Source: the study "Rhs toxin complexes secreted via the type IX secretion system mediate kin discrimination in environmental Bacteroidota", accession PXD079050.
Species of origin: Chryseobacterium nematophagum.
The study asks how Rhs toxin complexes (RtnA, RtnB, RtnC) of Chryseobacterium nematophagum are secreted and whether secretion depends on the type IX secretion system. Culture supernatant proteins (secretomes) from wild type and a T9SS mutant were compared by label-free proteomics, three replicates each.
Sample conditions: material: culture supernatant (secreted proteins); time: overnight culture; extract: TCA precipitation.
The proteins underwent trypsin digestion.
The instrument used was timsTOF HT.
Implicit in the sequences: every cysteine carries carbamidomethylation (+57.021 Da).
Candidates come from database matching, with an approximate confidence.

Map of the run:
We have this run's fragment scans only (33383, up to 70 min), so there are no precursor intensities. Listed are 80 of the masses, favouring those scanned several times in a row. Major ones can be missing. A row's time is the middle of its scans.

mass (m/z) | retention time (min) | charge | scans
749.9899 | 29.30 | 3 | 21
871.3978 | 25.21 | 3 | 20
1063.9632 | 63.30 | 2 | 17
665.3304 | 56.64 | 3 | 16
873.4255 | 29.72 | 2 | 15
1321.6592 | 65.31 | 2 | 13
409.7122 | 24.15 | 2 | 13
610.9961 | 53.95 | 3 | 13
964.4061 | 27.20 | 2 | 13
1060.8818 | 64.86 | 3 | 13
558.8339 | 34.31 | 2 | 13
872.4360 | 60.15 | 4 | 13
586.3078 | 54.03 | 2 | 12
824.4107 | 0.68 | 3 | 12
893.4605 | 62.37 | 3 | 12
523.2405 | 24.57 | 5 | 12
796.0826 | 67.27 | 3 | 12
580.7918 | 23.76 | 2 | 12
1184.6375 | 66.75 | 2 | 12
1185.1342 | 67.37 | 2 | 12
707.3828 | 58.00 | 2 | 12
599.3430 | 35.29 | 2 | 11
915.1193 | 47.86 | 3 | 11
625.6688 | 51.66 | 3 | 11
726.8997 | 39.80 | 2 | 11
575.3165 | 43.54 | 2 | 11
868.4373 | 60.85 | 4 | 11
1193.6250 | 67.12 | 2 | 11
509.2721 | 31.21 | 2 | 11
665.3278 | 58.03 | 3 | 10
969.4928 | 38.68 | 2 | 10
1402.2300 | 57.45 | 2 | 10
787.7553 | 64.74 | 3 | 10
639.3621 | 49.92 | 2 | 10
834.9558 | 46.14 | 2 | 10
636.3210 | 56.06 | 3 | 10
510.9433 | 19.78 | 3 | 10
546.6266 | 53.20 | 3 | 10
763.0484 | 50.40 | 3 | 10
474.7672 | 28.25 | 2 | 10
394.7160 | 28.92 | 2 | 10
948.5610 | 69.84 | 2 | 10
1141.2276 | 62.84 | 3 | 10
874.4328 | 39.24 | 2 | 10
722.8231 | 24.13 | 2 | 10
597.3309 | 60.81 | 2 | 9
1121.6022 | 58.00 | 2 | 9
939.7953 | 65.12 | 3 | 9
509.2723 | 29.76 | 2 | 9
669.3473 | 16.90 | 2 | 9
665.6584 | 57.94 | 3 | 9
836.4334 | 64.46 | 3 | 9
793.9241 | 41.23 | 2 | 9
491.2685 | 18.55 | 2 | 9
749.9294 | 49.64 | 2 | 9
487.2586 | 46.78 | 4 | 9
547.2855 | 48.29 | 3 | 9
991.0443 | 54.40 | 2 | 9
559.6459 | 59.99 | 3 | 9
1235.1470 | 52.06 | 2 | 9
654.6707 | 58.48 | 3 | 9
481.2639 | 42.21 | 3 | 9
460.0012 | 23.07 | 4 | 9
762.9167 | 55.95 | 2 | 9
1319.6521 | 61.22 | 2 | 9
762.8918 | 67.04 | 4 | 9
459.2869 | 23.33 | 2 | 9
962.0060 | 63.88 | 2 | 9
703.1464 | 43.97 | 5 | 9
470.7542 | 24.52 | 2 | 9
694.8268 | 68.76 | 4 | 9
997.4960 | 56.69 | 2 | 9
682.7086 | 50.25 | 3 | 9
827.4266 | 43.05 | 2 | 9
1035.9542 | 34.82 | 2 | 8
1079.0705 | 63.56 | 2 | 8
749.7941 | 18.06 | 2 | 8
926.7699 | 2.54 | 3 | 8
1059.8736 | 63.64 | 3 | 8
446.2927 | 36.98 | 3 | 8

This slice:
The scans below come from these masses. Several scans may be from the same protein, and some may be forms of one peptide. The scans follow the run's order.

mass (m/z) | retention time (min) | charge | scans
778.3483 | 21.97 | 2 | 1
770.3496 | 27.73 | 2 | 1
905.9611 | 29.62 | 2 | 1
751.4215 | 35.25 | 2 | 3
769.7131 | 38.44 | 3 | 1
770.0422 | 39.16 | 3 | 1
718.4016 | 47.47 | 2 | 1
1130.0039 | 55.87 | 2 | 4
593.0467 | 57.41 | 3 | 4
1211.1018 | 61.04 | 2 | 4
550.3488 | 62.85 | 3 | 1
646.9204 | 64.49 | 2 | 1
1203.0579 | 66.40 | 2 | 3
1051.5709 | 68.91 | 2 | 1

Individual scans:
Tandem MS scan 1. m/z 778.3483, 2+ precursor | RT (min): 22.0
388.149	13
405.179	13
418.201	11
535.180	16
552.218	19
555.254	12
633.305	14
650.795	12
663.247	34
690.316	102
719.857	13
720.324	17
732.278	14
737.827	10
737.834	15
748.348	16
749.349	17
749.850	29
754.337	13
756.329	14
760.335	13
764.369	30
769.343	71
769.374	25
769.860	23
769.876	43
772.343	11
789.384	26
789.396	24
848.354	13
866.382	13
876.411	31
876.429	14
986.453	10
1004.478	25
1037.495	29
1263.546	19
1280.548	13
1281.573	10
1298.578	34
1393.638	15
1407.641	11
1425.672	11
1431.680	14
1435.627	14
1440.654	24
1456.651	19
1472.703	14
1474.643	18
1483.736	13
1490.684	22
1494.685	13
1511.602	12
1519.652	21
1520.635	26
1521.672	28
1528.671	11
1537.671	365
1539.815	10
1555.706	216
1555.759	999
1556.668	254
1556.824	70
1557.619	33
Possible identities:
  QEFM(+15.99)QSVGNTDQR | 0.99
Peak identities:
388.149	13	b3-NH3
405.179	13	b3
418.201	11	y3
535.180	16	b4-NH3
552.218	19	b4
555.254	12	?
633.305	14	y5
650.795	12	?
663.247	34	b5-NH3
690.316	102	y6
719.857	13	?
720.324	17	?
732.278	14	?
737.827	10	?
737.834	15	?
748.348	16	?
749.349	17	?
749.850	29	?
754.337	13	?
756.329	14	?
760.335	13	?
764.369	30	?
769.343	71	precursor-H2O++
769.374	25	?
769.860	23	?
769.876	43	?
772.343	11	?
789.384	26	y7
789.396	24	?
848.354	13	b7-H2O
866.382	13	b7
876.411	31	y8
876.429	14	?
986.453	10	y9-H2O
1004.478	25	y9
1037.495	29	?
1263.546	19	?
1280.548	13	y11-H2O
1281.573	10	y11-NH3
1298.578	34	y11
1393.638	15	?
1407.641	11	?
1425.672	11	?
1431.680	14	?
1435.627	14	?
1440.654	24	?
1456.651	19	?
1472.703	14	?
1474.643	18	?
1483.736	13	?
1490.684	22	?
1494.685	13	?
1511.602	12	?
1519.652	21	?
1520.635	26	?
1521.672	28	?
1528.671	11	?
1537.671	365	?
1539.815	10	?
1555.706	216	?
1555.759	999	?
1556.668	254	?
1556.824	70	?
1557.619	33	?

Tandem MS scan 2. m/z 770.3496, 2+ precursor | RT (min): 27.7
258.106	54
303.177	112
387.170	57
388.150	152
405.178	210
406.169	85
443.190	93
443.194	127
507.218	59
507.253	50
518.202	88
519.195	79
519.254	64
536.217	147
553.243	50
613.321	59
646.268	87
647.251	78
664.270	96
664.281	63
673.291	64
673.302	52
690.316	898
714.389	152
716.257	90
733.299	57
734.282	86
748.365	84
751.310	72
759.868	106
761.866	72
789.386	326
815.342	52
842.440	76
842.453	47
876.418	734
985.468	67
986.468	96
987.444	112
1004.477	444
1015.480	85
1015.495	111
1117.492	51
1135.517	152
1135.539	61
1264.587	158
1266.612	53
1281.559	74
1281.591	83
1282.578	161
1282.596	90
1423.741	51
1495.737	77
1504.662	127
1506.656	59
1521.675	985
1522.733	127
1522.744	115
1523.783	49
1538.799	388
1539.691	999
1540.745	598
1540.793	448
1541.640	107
Against scan 1, this peptide measures about 16.00 Da lighter. Shared peaks include that scan's b3, y6, y7, y8 and y9. Shifted by that mass: scan 1's b4 to 536.217, y11 to 1282.578.
Possible identities:
  QEFMQSVGNTDQR | 0.99
Peak identities:
258.106	54	b2
303.177	112	y2
387.170	57	b3-H2O
388.150	152	b3-NH3
405.178	210	b3
406.169	85	?
443.190	93	?
443.194	127	?
507.218	59	?
507.253	50	?
518.202	88	b4-H2O
519.195	79	b4-NH3
519.254	64	y4
536.217	147	b4
553.243	50	?
613.321	59	?
646.268	87	b5-H2O
647.251	78	b5-NH3
664.270	96	?
664.281	63	b5
673.291	64	y6-NH3
673.302	52	?
690.316	898	y6
714.389	152	?
716.257	90	?
733.299	57	b6-H2O
734.282	86	b6-NH3
748.365	84	?
751.310	72	b6
759.868	106	?
761.866	72	?
789.386	326	y7
815.342	52	?
842.440	76	?
842.453	47	?
876.418	734	y8
985.468	67	?
986.468	96	y9-H2O
987.444	112	y9-NH3
1004.477	444	y9
1015.480	85	?
1015.495	111	?
1117.492	51	?
1135.517	152	y10
1135.539	61	?
1264.587	158	y11-H2O
1266.612	53	?
1281.559	74	?
1281.591	83	?
1282.578	161	y11
1282.596	90	?
1423.741	51	?
1495.737	77	?
1504.662	127	?
1506.656	59	?
1521.675	985	?
1522.733	127	?
1522.744	115	?
1523.783	49	?
1538.799	388	?
1539.691	999	precursor
1540.745	598	?
1540.793	448	?
1541.640	107	?

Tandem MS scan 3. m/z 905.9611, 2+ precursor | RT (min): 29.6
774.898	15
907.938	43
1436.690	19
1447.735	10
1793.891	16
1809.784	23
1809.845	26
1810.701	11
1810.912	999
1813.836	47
Possible identities:
  VYTGADKSTEALAEVEK | 0.60
Peak identities:
774.898	15	y15++
907.938	43	?
1436.690	19	b14
1447.735	10	y14
1793.891	16	?
1809.784	23	?
1809.845	26	?
1810.701	11	?
1810.912	999	precursor
1813.836	47	?

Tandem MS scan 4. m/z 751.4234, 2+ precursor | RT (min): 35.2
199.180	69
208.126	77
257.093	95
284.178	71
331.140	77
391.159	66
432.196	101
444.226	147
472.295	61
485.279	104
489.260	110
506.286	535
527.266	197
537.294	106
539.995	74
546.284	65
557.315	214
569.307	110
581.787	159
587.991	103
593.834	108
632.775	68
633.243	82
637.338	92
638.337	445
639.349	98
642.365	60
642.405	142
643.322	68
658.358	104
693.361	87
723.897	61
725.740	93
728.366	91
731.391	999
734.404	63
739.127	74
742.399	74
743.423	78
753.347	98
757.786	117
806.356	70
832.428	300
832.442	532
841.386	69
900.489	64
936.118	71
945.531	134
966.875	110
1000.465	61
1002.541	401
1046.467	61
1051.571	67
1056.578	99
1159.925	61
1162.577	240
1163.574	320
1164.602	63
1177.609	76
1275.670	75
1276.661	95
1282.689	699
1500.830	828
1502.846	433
Possible identities:
  IIICGITPQPPHR | 0.99
Peak identities:
199.180	69	a2
208.126	77	?
257.093	95	?
284.178	71	?
331.140	77	?
391.159	66	?
432.196	101	?
444.226	147	int. IICG
472.295	61	?
485.279	104	?
489.260	110	y4-NH3
506.286	535	y4
527.266	197	?
537.294	106	?
539.995	74	?
546.284	65	?
557.315	214	b5
569.307	110	?
581.787	159	y10++
587.991	103	?
593.834	108	?
632.775	68	?
633.243	82	?
637.338	92	?
638.337	445	y11++
639.349	98	?
642.365	60	?
642.405	142	?
643.322	68	?
658.358	104	?
693.361	87	?
723.897	61	?
725.740	93	?
728.366	91	?
731.391	999	y6
734.404	63	?
739.127	74	?
742.399	74	precursor-H2O++
743.423	78	?
753.347	98	?
757.786	117	?
806.356	70	?
832.428	300	?
832.442	532	y7
841.386	69	?
900.489	64	?
936.118	71	?
945.531	134	y8
966.875	110	?
1000.465	61	?
1002.541	401	y9
1046.467	61	?
1051.571	67	?
1056.578	99	?
1159.925	61	?
1162.577	240	y10
1163.574	320	y10 isotope
1164.602	63	?
1177.609	76	?
1275.670	75	y11
1276.661	95	?
1282.689	699	?
1500.830	828	?
1502.846	433	?

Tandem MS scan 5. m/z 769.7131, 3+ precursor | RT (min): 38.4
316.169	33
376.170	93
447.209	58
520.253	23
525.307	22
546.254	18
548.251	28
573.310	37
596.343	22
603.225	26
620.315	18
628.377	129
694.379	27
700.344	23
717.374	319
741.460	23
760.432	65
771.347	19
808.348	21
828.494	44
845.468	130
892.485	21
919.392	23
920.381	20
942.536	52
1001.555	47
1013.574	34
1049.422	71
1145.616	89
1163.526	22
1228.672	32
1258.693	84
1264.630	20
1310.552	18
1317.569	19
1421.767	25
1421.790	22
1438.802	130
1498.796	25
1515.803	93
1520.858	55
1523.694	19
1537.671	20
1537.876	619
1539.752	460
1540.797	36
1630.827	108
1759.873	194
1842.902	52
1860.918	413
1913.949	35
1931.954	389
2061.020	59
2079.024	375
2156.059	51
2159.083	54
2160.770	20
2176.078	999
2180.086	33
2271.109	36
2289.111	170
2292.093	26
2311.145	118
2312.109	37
Possible identities:
  MPFATEDQEIGSGVKPVMQSR | 0.99
Peak identities:
316.169	33	int. PFA
376.170	93	b3
447.209	58	b4
520.253	23	?
525.307	22	?
546.254	18	int. PFATE
548.251	28	b5
573.310	37	y11++
596.343	22	?
603.225	26	?
620.315	18	y5
628.377	129	?
694.379	27	y13++
700.344	23	y6-NH3
717.374	319	y6
741.460	23	?
760.432	65	?
771.347	19	?
808.348	21	?
828.494	44	?
845.468	130	y7
892.485	21	?
919.392	23	?
920.381	20	b8
942.536	52	?
1001.555	47	y9
1013.574	34	?
1049.422	71	b9
1145.616	89	y11
1163.526	22	?
1228.672	32	?
1258.693	84	y12
1264.630	20	?
1310.552	18	?
1317.569	19	?
1421.767	25	?
1421.790	22	?
1438.802	130	?
1498.796	25	?
1515.803	93	y14
1520.858	55	?
1523.694	19	?
1537.671	20	?
1537.876	619	?
1539.752	460	?
1540.797	36	?
1630.827	108	y15
1759.873	194	y16
1842.902	52	y17-H2O
1860.918	413	y17
1913.949	35	y18-H2O
1931.954	389	y18
2061.020	59	y19-H2O
2079.024	375	y19
2156.059	51	?
2159.083	54	?
2160.770	20	?
2176.078	999	y20
2180.086	33	?
2271.109	36	?
2289.111	170	?
2292.093	26	?
2311.145	118	?
2312.109	37	?

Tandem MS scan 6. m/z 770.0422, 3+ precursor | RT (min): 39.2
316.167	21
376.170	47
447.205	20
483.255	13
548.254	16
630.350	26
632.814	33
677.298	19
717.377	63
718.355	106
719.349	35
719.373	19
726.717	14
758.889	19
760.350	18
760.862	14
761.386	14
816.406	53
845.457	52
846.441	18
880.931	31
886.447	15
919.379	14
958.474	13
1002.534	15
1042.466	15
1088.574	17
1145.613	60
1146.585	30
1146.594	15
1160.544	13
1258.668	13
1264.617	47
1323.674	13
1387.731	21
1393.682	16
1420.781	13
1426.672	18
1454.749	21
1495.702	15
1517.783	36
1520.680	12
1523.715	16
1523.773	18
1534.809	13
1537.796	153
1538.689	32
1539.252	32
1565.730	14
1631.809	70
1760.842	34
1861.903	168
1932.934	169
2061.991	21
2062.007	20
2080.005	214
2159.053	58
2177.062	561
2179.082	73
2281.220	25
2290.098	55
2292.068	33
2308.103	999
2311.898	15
Against scan 5, the neutral mass is about 0.99 Da heavier. Recurring here: scan 5's b3, b4, b5, y6, y7 and y11. Moved by the same mass: that scan's y15 to 1631.809, y16 to 1760.842, y17 to 1861.903, y18 to 1932.934, y19 to 2080.005.
Possible identities:
  MPFATEDQ(+0.98)EIGSGVKPVMQSR | 0.55
  MPFATEDQEIGSGVKPVMQ(+0.98)SR | 0.40
Peak identities (top candidate):
316.167	21	int. PFA
376.170	47	b3
447.205	20	b4
483.255	13	?
548.254	16	b5
630.350	26	?
632.814	33	?
677.298	19	b6
717.377	63	y6
718.355	106	?
719.349	35	?
719.373	19	?
726.717	14	?
758.889	19	y14++
760.350	18	?
760.862	14	?
761.386	14	?
816.406	53	y15++
845.457	52	y7
846.441	18	?
880.931	31	y16++
886.447	15	?
919.379	14	?
958.474	13	?
1002.534	15	?
1042.466	15	?
1088.574	17	y10
1145.613	60	y11
1146.585	30	?
1146.594	15	?
1160.544	13	?
1258.668	13	?
1264.617	47	?
1323.674	13	?
1387.731	21	y13
1393.682	16	?
1420.781	13	?
1426.672	18	?
1454.749	21	?
1495.702	15	?
1517.783	36	?
1520.680	12	?
1523.715	16	?
1523.773	18	?
1534.809	13	?
1537.796	153	?
1538.689	32	?
1539.252	32	?
1565.730	14	?
1631.809	70	y15
1760.842	34	y16
1861.903	168	y17
1932.934	169	y18
2061.991	21	y19-H2O
2062.007	20	?
2080.005	214	y19
2159.053	58	y20-H2O
2177.062	561	y20
2179.082	73	?
2281.220	25	?
2290.098	55	?
2292.068	33	?
2308.103	999	precursor
2311.898	15	?

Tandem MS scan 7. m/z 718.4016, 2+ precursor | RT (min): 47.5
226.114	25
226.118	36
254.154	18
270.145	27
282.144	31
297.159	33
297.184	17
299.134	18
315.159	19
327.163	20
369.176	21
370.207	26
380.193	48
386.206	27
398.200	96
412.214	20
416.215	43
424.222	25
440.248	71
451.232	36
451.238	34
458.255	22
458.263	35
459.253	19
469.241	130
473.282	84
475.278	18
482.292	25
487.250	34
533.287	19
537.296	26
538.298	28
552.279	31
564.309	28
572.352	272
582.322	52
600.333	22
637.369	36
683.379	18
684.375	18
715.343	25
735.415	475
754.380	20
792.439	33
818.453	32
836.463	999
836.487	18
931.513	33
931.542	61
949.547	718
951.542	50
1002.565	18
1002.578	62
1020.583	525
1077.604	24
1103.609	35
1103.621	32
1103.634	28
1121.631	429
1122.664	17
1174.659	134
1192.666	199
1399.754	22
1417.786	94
Possible identities:
  GSVATALTYVNALR | 0.99
Peak identities:
226.114	25	?
226.118	36	b3-H2O
254.154	18	?
270.145	27	?
282.144	31	?
297.159	33	b4-H2O
297.184	17	?
299.134	18	?
315.159	19	?
327.163	20	?
369.176	21	?
370.207	26	?
380.193	48	?
386.206	27	?
398.200	96	b5-H2O
412.214	20	?
416.215	43	b5
424.222	25	?
440.248	71	?
451.232	36	?
451.238	34	?
458.255	22	?
458.263	35	?
459.253	19	a6
469.241	130	b6-H2O
473.282	84	y4
475.278	18	y8++
482.292	25	?
487.250	34	b6
533.287	19	?
537.296	26	?
538.298	28	?
552.279	31	?
564.309	28	?
572.352	272	y5
582.322	52	b7-H2O
600.333	22	b7
637.369	36	y12-H2O++
683.379	18	b8-H2O
684.375	18	?
715.343	25	?
735.415	475	y6
754.380	20	?
792.439	33	?
818.453	32	y7-H2O
836.463	999	y7
836.487	18	?
931.513	33	?
931.542	61	y8-H2O
949.547	718	y8
951.542	50	?
1002.565	18	?
1002.578	62	y9-H2O
1020.583	525	y9
1077.604	24	?
1103.609	35	?
1103.621	32	y10-H2O
1103.634	28	?
1121.631	429	y10
1122.664	17	?
1174.659	134	y11-H2O
1192.666	199	y11
1399.754	22	?
1417.786	94	?

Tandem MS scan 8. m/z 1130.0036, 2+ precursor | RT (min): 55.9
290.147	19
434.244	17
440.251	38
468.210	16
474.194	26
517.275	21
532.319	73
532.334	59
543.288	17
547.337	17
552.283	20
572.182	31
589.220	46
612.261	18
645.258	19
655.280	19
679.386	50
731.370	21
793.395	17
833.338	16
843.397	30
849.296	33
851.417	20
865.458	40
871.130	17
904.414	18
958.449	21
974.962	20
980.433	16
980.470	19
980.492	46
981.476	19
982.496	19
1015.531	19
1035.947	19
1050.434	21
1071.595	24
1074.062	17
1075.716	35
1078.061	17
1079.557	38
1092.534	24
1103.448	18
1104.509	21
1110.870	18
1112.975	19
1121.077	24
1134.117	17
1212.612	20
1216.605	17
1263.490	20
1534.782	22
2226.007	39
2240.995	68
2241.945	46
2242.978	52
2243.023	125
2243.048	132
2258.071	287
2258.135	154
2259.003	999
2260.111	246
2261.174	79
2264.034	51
Possible identities:
  TSNGNN(+0.98)GSDANFVDADFPLFR | 0.80
Peak identities:
290.147	19	?
434.244	17	?
440.251	38	?
468.210	16	?
474.194	26	b5
517.275	21	?
532.319	73	y4
532.334	59	?
543.288	17	?
547.337	17	?
552.283	20	?
572.182	31	?
589.220	46	b6
612.261	18	?
645.258	19	?
655.280	19	?
679.386	50	y5
731.370	21	?
793.395	17	?
833.338	16	?
843.397	30	?
849.296	33	?
851.417	20	?
865.458	40	y7
871.130	17	?
904.414	18	?
958.449	21	?
974.962	20	?
980.433	16	?
980.470	19	?
980.492	46	y8
981.476	19	?
982.496	19	?
1015.531	19	?
1035.947	19	y19++
1050.434	21	?
1071.595	24	?
1074.062	17	?
1075.716	35	?
1078.061	17	?
1079.557	38	y9
1092.534	24	?
1103.448	18	?
1104.509	21	?
1110.870	18	?
1112.975	19	?
1121.077	24	?
1134.117	17	?
1212.612	20	?
1216.605	17	?
1263.490	20	?
1534.782	22	?
2226.007	39	?
2240.995	68	?
2241.945	46	?
2242.978	52	?
2243.023	125	?
2243.048	132	?
2258.071	287	?
2258.135	154	?
2259.003	999	precursor
2260.111	246	?
2261.174	79	?
2264.034	51	?

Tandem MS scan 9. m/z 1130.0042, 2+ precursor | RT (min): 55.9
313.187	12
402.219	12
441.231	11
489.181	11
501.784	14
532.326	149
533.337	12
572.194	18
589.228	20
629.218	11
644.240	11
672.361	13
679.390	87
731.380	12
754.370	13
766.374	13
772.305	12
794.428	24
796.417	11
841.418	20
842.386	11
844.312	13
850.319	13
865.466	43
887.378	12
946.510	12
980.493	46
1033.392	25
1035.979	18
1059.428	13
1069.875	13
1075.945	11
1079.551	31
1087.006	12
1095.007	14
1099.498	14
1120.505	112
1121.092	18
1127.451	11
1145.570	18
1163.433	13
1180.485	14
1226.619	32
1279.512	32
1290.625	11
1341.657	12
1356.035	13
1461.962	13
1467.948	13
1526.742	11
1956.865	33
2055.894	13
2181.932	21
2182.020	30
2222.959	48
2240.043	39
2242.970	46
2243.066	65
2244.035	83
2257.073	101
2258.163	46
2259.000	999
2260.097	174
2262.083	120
Possible identities:
  TSN(+0.98)GNNGSDANFVDADFPLFR | 0.55
  TSNGNN(+0.98)GSDANFVDADFPLFR | 0.30
  TSNGN(+0.98)NGSDANFVDADFPLFR | 0.10
Peak identities (top candidate):
313.187	12	?
402.219	12	?
441.231	11	?
489.181	11	?
501.784	14	?
532.326	149	y4
533.337	12	?
572.194	18	b6-NH3
589.228	20	b6
629.218	11	b7-NH3
644.240	11	?
672.361	13	?
679.390	87	y5
731.380	12	?
754.370	13	?
766.374	13	?
772.305	12	?
794.428	24	y6
796.417	11	?
841.418	20	?
842.386	11	?
844.312	13	?
850.319	13	?
865.466	43	y7
887.378	12	?
946.510	12	?
980.493	46	y8
1033.392	25	b11
1035.979	18	y19++
1059.428	13	?
1069.875	13	?
1075.945	11	?
1079.551	31	y9
1087.006	12	?
1095.007	14	?
1099.498	14	?
1120.505	112	?
1121.092	18	?
1127.451	11	?
1145.570	18	?
1163.433	13	b12-NH3
1180.485	14	b12
1226.619	32	y10
1279.512	32	b13
1290.625	11	?
1341.657	12	?
1356.035	13	?
1461.962	13	?
1467.948	13	?
1526.742	11	y13
1956.865	33	?
2055.894	13	?
2181.932	21	?
2182.020	30	?
2222.959	48	?
2240.043	39	?
2242.970	46	?
2243.066	65	?
2244.035	83	?
2257.073	101	?
2258.163	46	?
2259.000	999	?
2260.097	174	?
2262.083	120	?

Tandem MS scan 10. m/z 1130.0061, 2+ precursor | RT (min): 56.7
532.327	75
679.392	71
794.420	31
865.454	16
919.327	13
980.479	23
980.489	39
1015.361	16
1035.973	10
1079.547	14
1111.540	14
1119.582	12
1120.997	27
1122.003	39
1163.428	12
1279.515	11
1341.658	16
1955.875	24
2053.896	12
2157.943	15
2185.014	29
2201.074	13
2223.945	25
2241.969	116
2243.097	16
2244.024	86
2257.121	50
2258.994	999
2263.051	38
Possible identities:
  TSN(+0.98)GNNGSDANFVDADFPLFR | 0.70
  TSNGNN(+0.98)GSDANFVDADFPLFR | 0.15
Peak identities (top candidate):
532.327	75	y4
679.392	71	y5
794.420	31	y6
865.454	16	y7
919.327	13	b10
980.479	23	y8
980.489	39	?
1015.361	16	b11-H2O
1035.973	10	y19++
1079.547	14	y9
1111.540	14	?
1119.582	12	?
1120.997	27	precursor-H2O++
1122.003	39	?
1163.428	12	b12-NH3
1279.515	11	b13
1341.658	16	?
1955.875	24	y18
2053.896	12	y19-NH3
2157.943	15	y20
2185.014	29	?
2201.074	13	?
2223.945	25	?
2241.969	116	?
2243.097	16	?
2244.024	86	?
2257.121	50	?
2258.994	999	precursor
2263.051	38	?

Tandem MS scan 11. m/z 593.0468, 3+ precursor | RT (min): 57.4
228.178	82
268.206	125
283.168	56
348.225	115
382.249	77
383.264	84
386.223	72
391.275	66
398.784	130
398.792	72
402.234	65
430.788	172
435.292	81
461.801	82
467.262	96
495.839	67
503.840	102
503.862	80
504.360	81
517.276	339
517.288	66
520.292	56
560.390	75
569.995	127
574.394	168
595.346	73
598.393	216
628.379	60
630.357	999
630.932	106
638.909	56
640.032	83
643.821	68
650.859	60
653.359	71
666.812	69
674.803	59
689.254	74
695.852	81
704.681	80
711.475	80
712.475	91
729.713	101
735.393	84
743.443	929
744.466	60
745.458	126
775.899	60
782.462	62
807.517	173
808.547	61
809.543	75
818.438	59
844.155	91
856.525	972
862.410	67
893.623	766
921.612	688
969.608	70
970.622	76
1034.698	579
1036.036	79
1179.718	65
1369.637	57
Possible identities:
  KVEKIPLIIILDNIR | 0.99
Peak identities:
228.178	82	?
268.206	125	?
283.168	56	?
348.225	115	b6++
382.249	77	?
383.264	84	?
386.223	72	?
391.275	66	?
398.784	130	?
398.792	72	?
402.234	65	?
430.788	172	?
435.292	81	?
461.801	82	?
467.262	96	?
495.839	67	?
503.840	102	?
503.862	80	?
504.360	81	?
517.276	339	y4
517.288	66	?
520.292	56	?
560.390	75	?
569.995	127	?
574.394	168	b10++
595.346	73	?
598.393	216	b5
628.379	60	?
630.357	999	y5
630.932	106	b11++
638.909	56	?
640.032	83	?
643.821	68	?
650.859	60	?
653.359	71	?
666.812	69	?
674.803	59	?
689.254	74	?
695.852	81	?
704.681	80	?
711.475	80	?
712.475	91	?
729.713	101	?
735.393	84	?
743.443	929	y6
744.466	60	?
745.458	126	?
775.899	60	?
782.462	62	?
807.517	173	?
808.547	61	?
809.543	75	?
818.438	59	?
844.155	91	?
856.525	972	y7
862.410	67	?
893.623	766	a8
921.612	688	b8
969.608	70	y8
970.622	76	?
1034.698	579	b9
1036.036	79	?
1179.718	65	?
1369.637	57	?

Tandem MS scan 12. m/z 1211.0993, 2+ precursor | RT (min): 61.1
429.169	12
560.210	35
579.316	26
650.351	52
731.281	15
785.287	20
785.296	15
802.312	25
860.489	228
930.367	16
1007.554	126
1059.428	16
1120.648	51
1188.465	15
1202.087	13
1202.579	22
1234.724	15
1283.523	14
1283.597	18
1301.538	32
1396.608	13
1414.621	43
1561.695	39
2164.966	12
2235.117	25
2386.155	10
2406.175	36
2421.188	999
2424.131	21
Possible identities:
  ADNQMNGAQEEIIFPIAFDGIK | 0.99
Peak identities:
429.169	12	b4
560.210	35	b5
579.316	26	y5
650.351	52	y6
731.281	15	b7
785.287	20	b8-NH3
785.296	15	?
802.312	25	b8
860.489	228	y8
930.367	16	b9
1007.554	126	y9
1059.428	16	b10
1120.648	51	y10
1188.465	15	b11
1202.087	13	precursor-H2O++
1202.579	22	precursor-NH3++
1234.724	15	?
1283.523	14	b12-H2O
1283.597	18	?
1301.538	32	b12
1396.608	13	b13-H2O
1414.621	43	b13
1561.695	39	b14
2164.966	12	?
2235.117	25	y20
2386.155	10	?
2406.175	36	?
2421.188	999	precursor
2424.131	21	?

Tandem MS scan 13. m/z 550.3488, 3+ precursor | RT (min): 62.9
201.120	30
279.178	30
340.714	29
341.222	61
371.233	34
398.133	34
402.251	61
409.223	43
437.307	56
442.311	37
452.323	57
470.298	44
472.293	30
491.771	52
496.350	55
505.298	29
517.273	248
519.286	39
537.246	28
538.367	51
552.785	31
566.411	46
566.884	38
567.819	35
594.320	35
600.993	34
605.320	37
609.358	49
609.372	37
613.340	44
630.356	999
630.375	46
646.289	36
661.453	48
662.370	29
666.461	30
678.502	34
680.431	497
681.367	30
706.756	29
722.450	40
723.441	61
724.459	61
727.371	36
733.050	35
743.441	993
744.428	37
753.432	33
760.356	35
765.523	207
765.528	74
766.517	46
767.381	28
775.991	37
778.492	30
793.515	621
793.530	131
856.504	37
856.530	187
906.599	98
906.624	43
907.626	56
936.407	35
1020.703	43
Relative to scan 11, the neutral mass is about 128.09 Da lighter. Recurring here: that scan's y4, y5, y6 and y7. Shifted by that mass, divided by the ion's charge: that scan's b5 to 470.298 (b4 here), b8 to 793.515 (b7 here), b9 to 906.599 (b8 here), b11++ to 566.884 (b10++ here).
Possible identities:
  VEKIPLIIILDNIR | 0.99
Peak identities:
201.120	30	a2
279.178	30	?
340.714	29	?
341.222	61	?
371.233	34	?
398.133	34	?
402.251	61	y3
409.223	43	?
437.307	56	?
442.311	37	?
452.323	57	int. KIPL
470.298	44	b4
472.293	30	?
491.771	52	?
496.350	55	?
505.298	29	?
517.273	248	y4
519.286	39	?
537.246	28	?
538.367	51	?
552.785	31	?
566.411	46	?
566.884	38	b10++
567.819	35	?
594.320	35	?
600.993	34	?
605.320	37	?
609.358	49	?
609.372	37	?
613.340	44	y5-NH3
630.356	999	y5
630.375	46	?
646.289	36	?
661.453	48	?
662.370	29	?
666.461	30	?
678.502	34	?
680.431	497	b6
681.367	30	?
706.756	29	?
722.450	40	?
723.441	61	?
724.459	61	?
727.371	36	?
733.050	35	?
743.441	993	y6
744.428	37	?
753.432	33	?
760.356	35	?
765.523	207	a7
765.528	74	?
766.517	46	?
767.381	28	?
775.991	37	?
778.492	30	?
793.515	621	b7
793.530	131	?
856.504	37	?
856.530	187	y7
906.599	98	b8
906.624	43	?
907.626	56	?
936.407	35	?
1020.703	43	?

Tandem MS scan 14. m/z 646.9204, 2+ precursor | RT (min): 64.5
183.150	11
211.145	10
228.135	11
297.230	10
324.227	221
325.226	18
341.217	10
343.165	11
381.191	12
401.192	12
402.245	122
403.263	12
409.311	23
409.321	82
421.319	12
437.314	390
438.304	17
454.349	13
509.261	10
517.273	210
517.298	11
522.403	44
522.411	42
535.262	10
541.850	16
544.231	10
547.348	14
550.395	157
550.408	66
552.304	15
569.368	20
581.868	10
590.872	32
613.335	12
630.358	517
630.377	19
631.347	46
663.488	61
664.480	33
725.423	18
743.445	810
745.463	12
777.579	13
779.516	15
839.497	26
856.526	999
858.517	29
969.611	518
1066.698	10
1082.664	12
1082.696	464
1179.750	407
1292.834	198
Relative to scan 13, the neutral mass is about 356.20 Da lighter. The peaks in common include scan 13's y3, y4, y5, y6 and y7. Moved by the same mass: that scan's b6 to 324.227 (b3 here), b7 to 437.314 (b4 here), b8 to 550.395 (b5 here).
Possible identities:
  IPLIIILDNIR | 0.99
Peak identities:
183.150	11	a2
211.145	10	b2
228.135	11	int. NI
297.230	10	?
324.227	221	b3
325.226	18	?
341.217	10	?
343.165	11	int. LDN
381.191	12	?
401.192	12	?
402.245	122	y3
403.263	12	?
409.311	23	?
409.321	82	a4
421.319	12	?
437.314	390	b4
438.304	17	?
454.349	13	?
509.261	10	?
517.273	210	y4
517.298	11	?
522.403	44	a5
522.411	42	?
535.262	10	?
541.850	16	y9++
544.231	10	?
547.348	14	?
550.395	157	b5
550.408	66	?
552.304	15	?
569.368	20	?
581.868	10	y10-NH3++
590.872	32	?
613.335	12	y5-NH3
630.358	517	y5
630.377	19	?
631.347	46	?
663.488	61	b6
664.480	33	?
725.423	18	y6-H2O
743.445	810	y6
745.463	12	?
777.579	13	?
779.516	15	?
839.497	26	y7-NH3
856.526	999	y7
858.517	29	?
969.611	518	y8
1066.698	10	?
1082.664	12	?
1082.696	464	y9
1179.750	407	y10
1292.834	198	precursor

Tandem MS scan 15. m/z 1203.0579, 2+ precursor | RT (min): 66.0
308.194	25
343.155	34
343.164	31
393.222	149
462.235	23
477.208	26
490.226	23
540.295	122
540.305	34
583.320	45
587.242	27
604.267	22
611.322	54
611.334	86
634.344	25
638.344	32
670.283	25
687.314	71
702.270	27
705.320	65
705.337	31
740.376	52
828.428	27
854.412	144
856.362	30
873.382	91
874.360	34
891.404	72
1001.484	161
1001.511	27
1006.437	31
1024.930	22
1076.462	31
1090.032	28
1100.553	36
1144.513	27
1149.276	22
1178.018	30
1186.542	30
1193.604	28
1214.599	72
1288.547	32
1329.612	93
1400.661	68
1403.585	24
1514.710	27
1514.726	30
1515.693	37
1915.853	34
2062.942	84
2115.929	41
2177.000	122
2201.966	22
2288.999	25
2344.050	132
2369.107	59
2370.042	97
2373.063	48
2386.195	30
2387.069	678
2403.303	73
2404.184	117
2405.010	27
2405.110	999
Possible identities:
  DLNFNTWNADNVFNEAFFAR | 0.99
Peak identities:
308.194	25	?
343.155	34	?
343.164	31	b3
393.222	149	y3
462.235	23	a4
477.208	26	int. NFNT
490.226	23	b4
540.295	122	y4
540.305	34	?
583.320	45	?
587.242	27	b5-NH3
604.267	22	b5
611.322	54	?
611.334	86	y5
634.344	25	?
638.344	32	?
670.283	25	?
687.314	71	b6-H2O
702.270	27	?
705.320	65	b6
705.337	31	?
740.376	52	y6
828.428	27	?
854.412	144	y7
856.362	30	?
873.382	91	b7-H2O
874.360	34	b7-NH3
891.404	72	b7
1001.484	161	y8
1001.511	27	?
1006.437	31	?
1024.930	22	?
1076.462	31	b9
1090.032	28	?
1100.553	36	y9
1144.513	27	?
1149.276	22	?
1178.018	30	?
1186.542	30	?
1193.604	28	?
1214.599	72	y10
1288.547	32	b11-NH3
1329.612	93	y11
1400.661	68	y12
1403.585	24	?
1514.710	27	y13
1514.726	30	?
1515.693	37	?
1915.853	34	y16
2062.942	84	y17
2115.929	41	?
2177.000	122	y18
2201.966	22	?
2288.999	25	?
2344.050	132	?
2369.107	59	?
2370.042	97	?
2373.063	48	?
2386.195	30	?
2387.069	678	?
2403.303	73	?
2404.184	117	?
2405.010	27	?
2405.110	999	precursor

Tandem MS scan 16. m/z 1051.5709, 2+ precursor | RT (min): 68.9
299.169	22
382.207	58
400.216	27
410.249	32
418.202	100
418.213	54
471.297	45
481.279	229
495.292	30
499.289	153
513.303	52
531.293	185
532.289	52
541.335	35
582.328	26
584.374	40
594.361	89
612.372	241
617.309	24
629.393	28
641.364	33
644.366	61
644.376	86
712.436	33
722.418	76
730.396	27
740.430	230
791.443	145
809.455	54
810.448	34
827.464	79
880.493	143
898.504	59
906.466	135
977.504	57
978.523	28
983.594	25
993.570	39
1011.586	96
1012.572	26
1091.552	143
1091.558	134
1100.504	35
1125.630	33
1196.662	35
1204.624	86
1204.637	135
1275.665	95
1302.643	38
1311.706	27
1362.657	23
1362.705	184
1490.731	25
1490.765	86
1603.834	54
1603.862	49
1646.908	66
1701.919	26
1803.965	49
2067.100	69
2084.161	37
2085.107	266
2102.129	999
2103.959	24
Possible identities:
  AGVATVLQSALNADFILNER | 0.99
Peak identities:
299.169	22	b4
382.207	58	b5-H2O
400.216	27	b5
410.249	32	?
418.202	100	y3
418.213	54	?
471.297	45	a6
481.279	229	b6-H2O
495.292	30	?
499.289	153	b6
513.303	52	?
531.293	185	y4
532.289	52	?
541.335	35	?
582.328	26	?
584.374	40	a7
594.361	89	b7-H2O
612.372	241	b7
617.309	24	?
629.393	28	?
641.364	33	?
644.366	61	?
644.376	86	y5
712.436	33	a8
722.418	76	b8-H2O
730.396	27	?
740.430	230	b8
791.443	145	y6
809.455	54	b9-H2O
810.448	34	b9-NH3
827.464	79	b9
880.493	143	b10-H2O
898.504	59	b10
906.466	135	y7
977.504	57	y8
978.523	28	y18-H2O++
983.594	25	a11
993.570	39	b11-H2O
1011.586	96	b11
1012.572	26	?
1091.552	143	y9
1091.558	134	?
1100.504	35	?
1125.630	33	b12
1196.662	35	b13
1204.624	86	?
1204.637	135	y10
1275.665	95	y11
1302.643	38	?
1311.706	27	b14
1362.657	23	?
1362.705	184	y12
1490.731	25	?
1490.765	86	y13
1603.834	54	y14
1603.862	49	?
1646.908	66	?
1701.919	26	?
1803.965	49	y16
2067.100	69	?
2084.161	37	?
2085.107	266	?
2102.129	999	precursor
2103.959	24	?

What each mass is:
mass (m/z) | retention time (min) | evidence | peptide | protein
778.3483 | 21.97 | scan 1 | QEFM(+15.99)QSVGNTDQR | RagB/SusD family nutrient uptake outer membrane protein (A0A3M7LBT6)
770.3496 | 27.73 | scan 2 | QEFMQSVGNTDQR | RagB/SusD family nutrient uptake outer membrane protein (A0A3M7LBT6)
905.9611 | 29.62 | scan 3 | VYTGADKSTEALAEVEK (uncertain) | RagB/SusD family nutrient uptake outer membrane protein (A0A3M7LBT6), if the peptide is right
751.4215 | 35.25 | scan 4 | IIICGITPQPPHR | TrmH family RNA methyltransferase (A0A3M7LDQ1)
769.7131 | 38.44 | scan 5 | MPFATEDQEIGSGVKPVMQSR | RagB/SusD family nutrient uptake outer membrane protein (A0A3M7LBT6)
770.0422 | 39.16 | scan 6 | MPFATEDQ(+0.98)EIGSGVKPVMQSR (site uncertain) | RagB/SusD family nutrient uptake outer membrane protein (A0A3M7LBT6)
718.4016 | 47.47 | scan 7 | GSVATALTYVNALR | RagB/SusD family nutrient uptake outer membrane protein (A0A3M7LBT6)
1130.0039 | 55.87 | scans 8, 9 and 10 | TSNGNN(+0.98)GSDANFVDADFPLFR (uncertain) | RagB/SusD family nutrient uptake outer membrane protein (A0A3M7LBT6), if the peptide is right
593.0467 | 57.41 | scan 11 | KVEKIPLIIILDNIR | TrmH family RNA methyltransferase (A0A3M7LDQ1)
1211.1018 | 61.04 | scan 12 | ADNQMNGAQEEIIFPIAFDGIK | RagB/SusD family nutrient uptake outer membrane protein (A0A3M7LBT6)
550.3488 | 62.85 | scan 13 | VEKIPLIIILDNIR | TrmH family RNA methyltransferase (A0A3M7LDQ1)
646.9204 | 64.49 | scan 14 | IPLIIILDNIR | TrmH family RNA methyltransferase (A0A3M7LDQ1)
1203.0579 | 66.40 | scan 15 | DLNFNTWNADNVFNEAFFAR | RagB/SusD family nutrient uptake outer membrane protein (A0A3M7LBT6)
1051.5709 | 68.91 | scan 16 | AGVATVLQSALNADFILNER | RagB/SusD family nutrient uptake outer membrane protein (A0A3M7LBT6)

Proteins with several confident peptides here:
- Scans 1, 2, 5, 6, 7, 9, 10, 12, 15 and 16: 7 peptides of RagB/SusD family nutrient uptake outer membrane protein (D1632_09150, A0A3M7LBT6). These scans cover residues 117-136, 194-214, 296-317, 353-365, 397-417, 435-448 and 451-470 of its 534 residues. Scans 3 and 8 may belong here too.
- Scans 4, 11, 13 and 14: 4 peptides of TrmH family RNA methyltransferase (D1632_02485, A0A3M7LDQ1). These scans cover residues 20-34 and 54-66 of its 176 residues.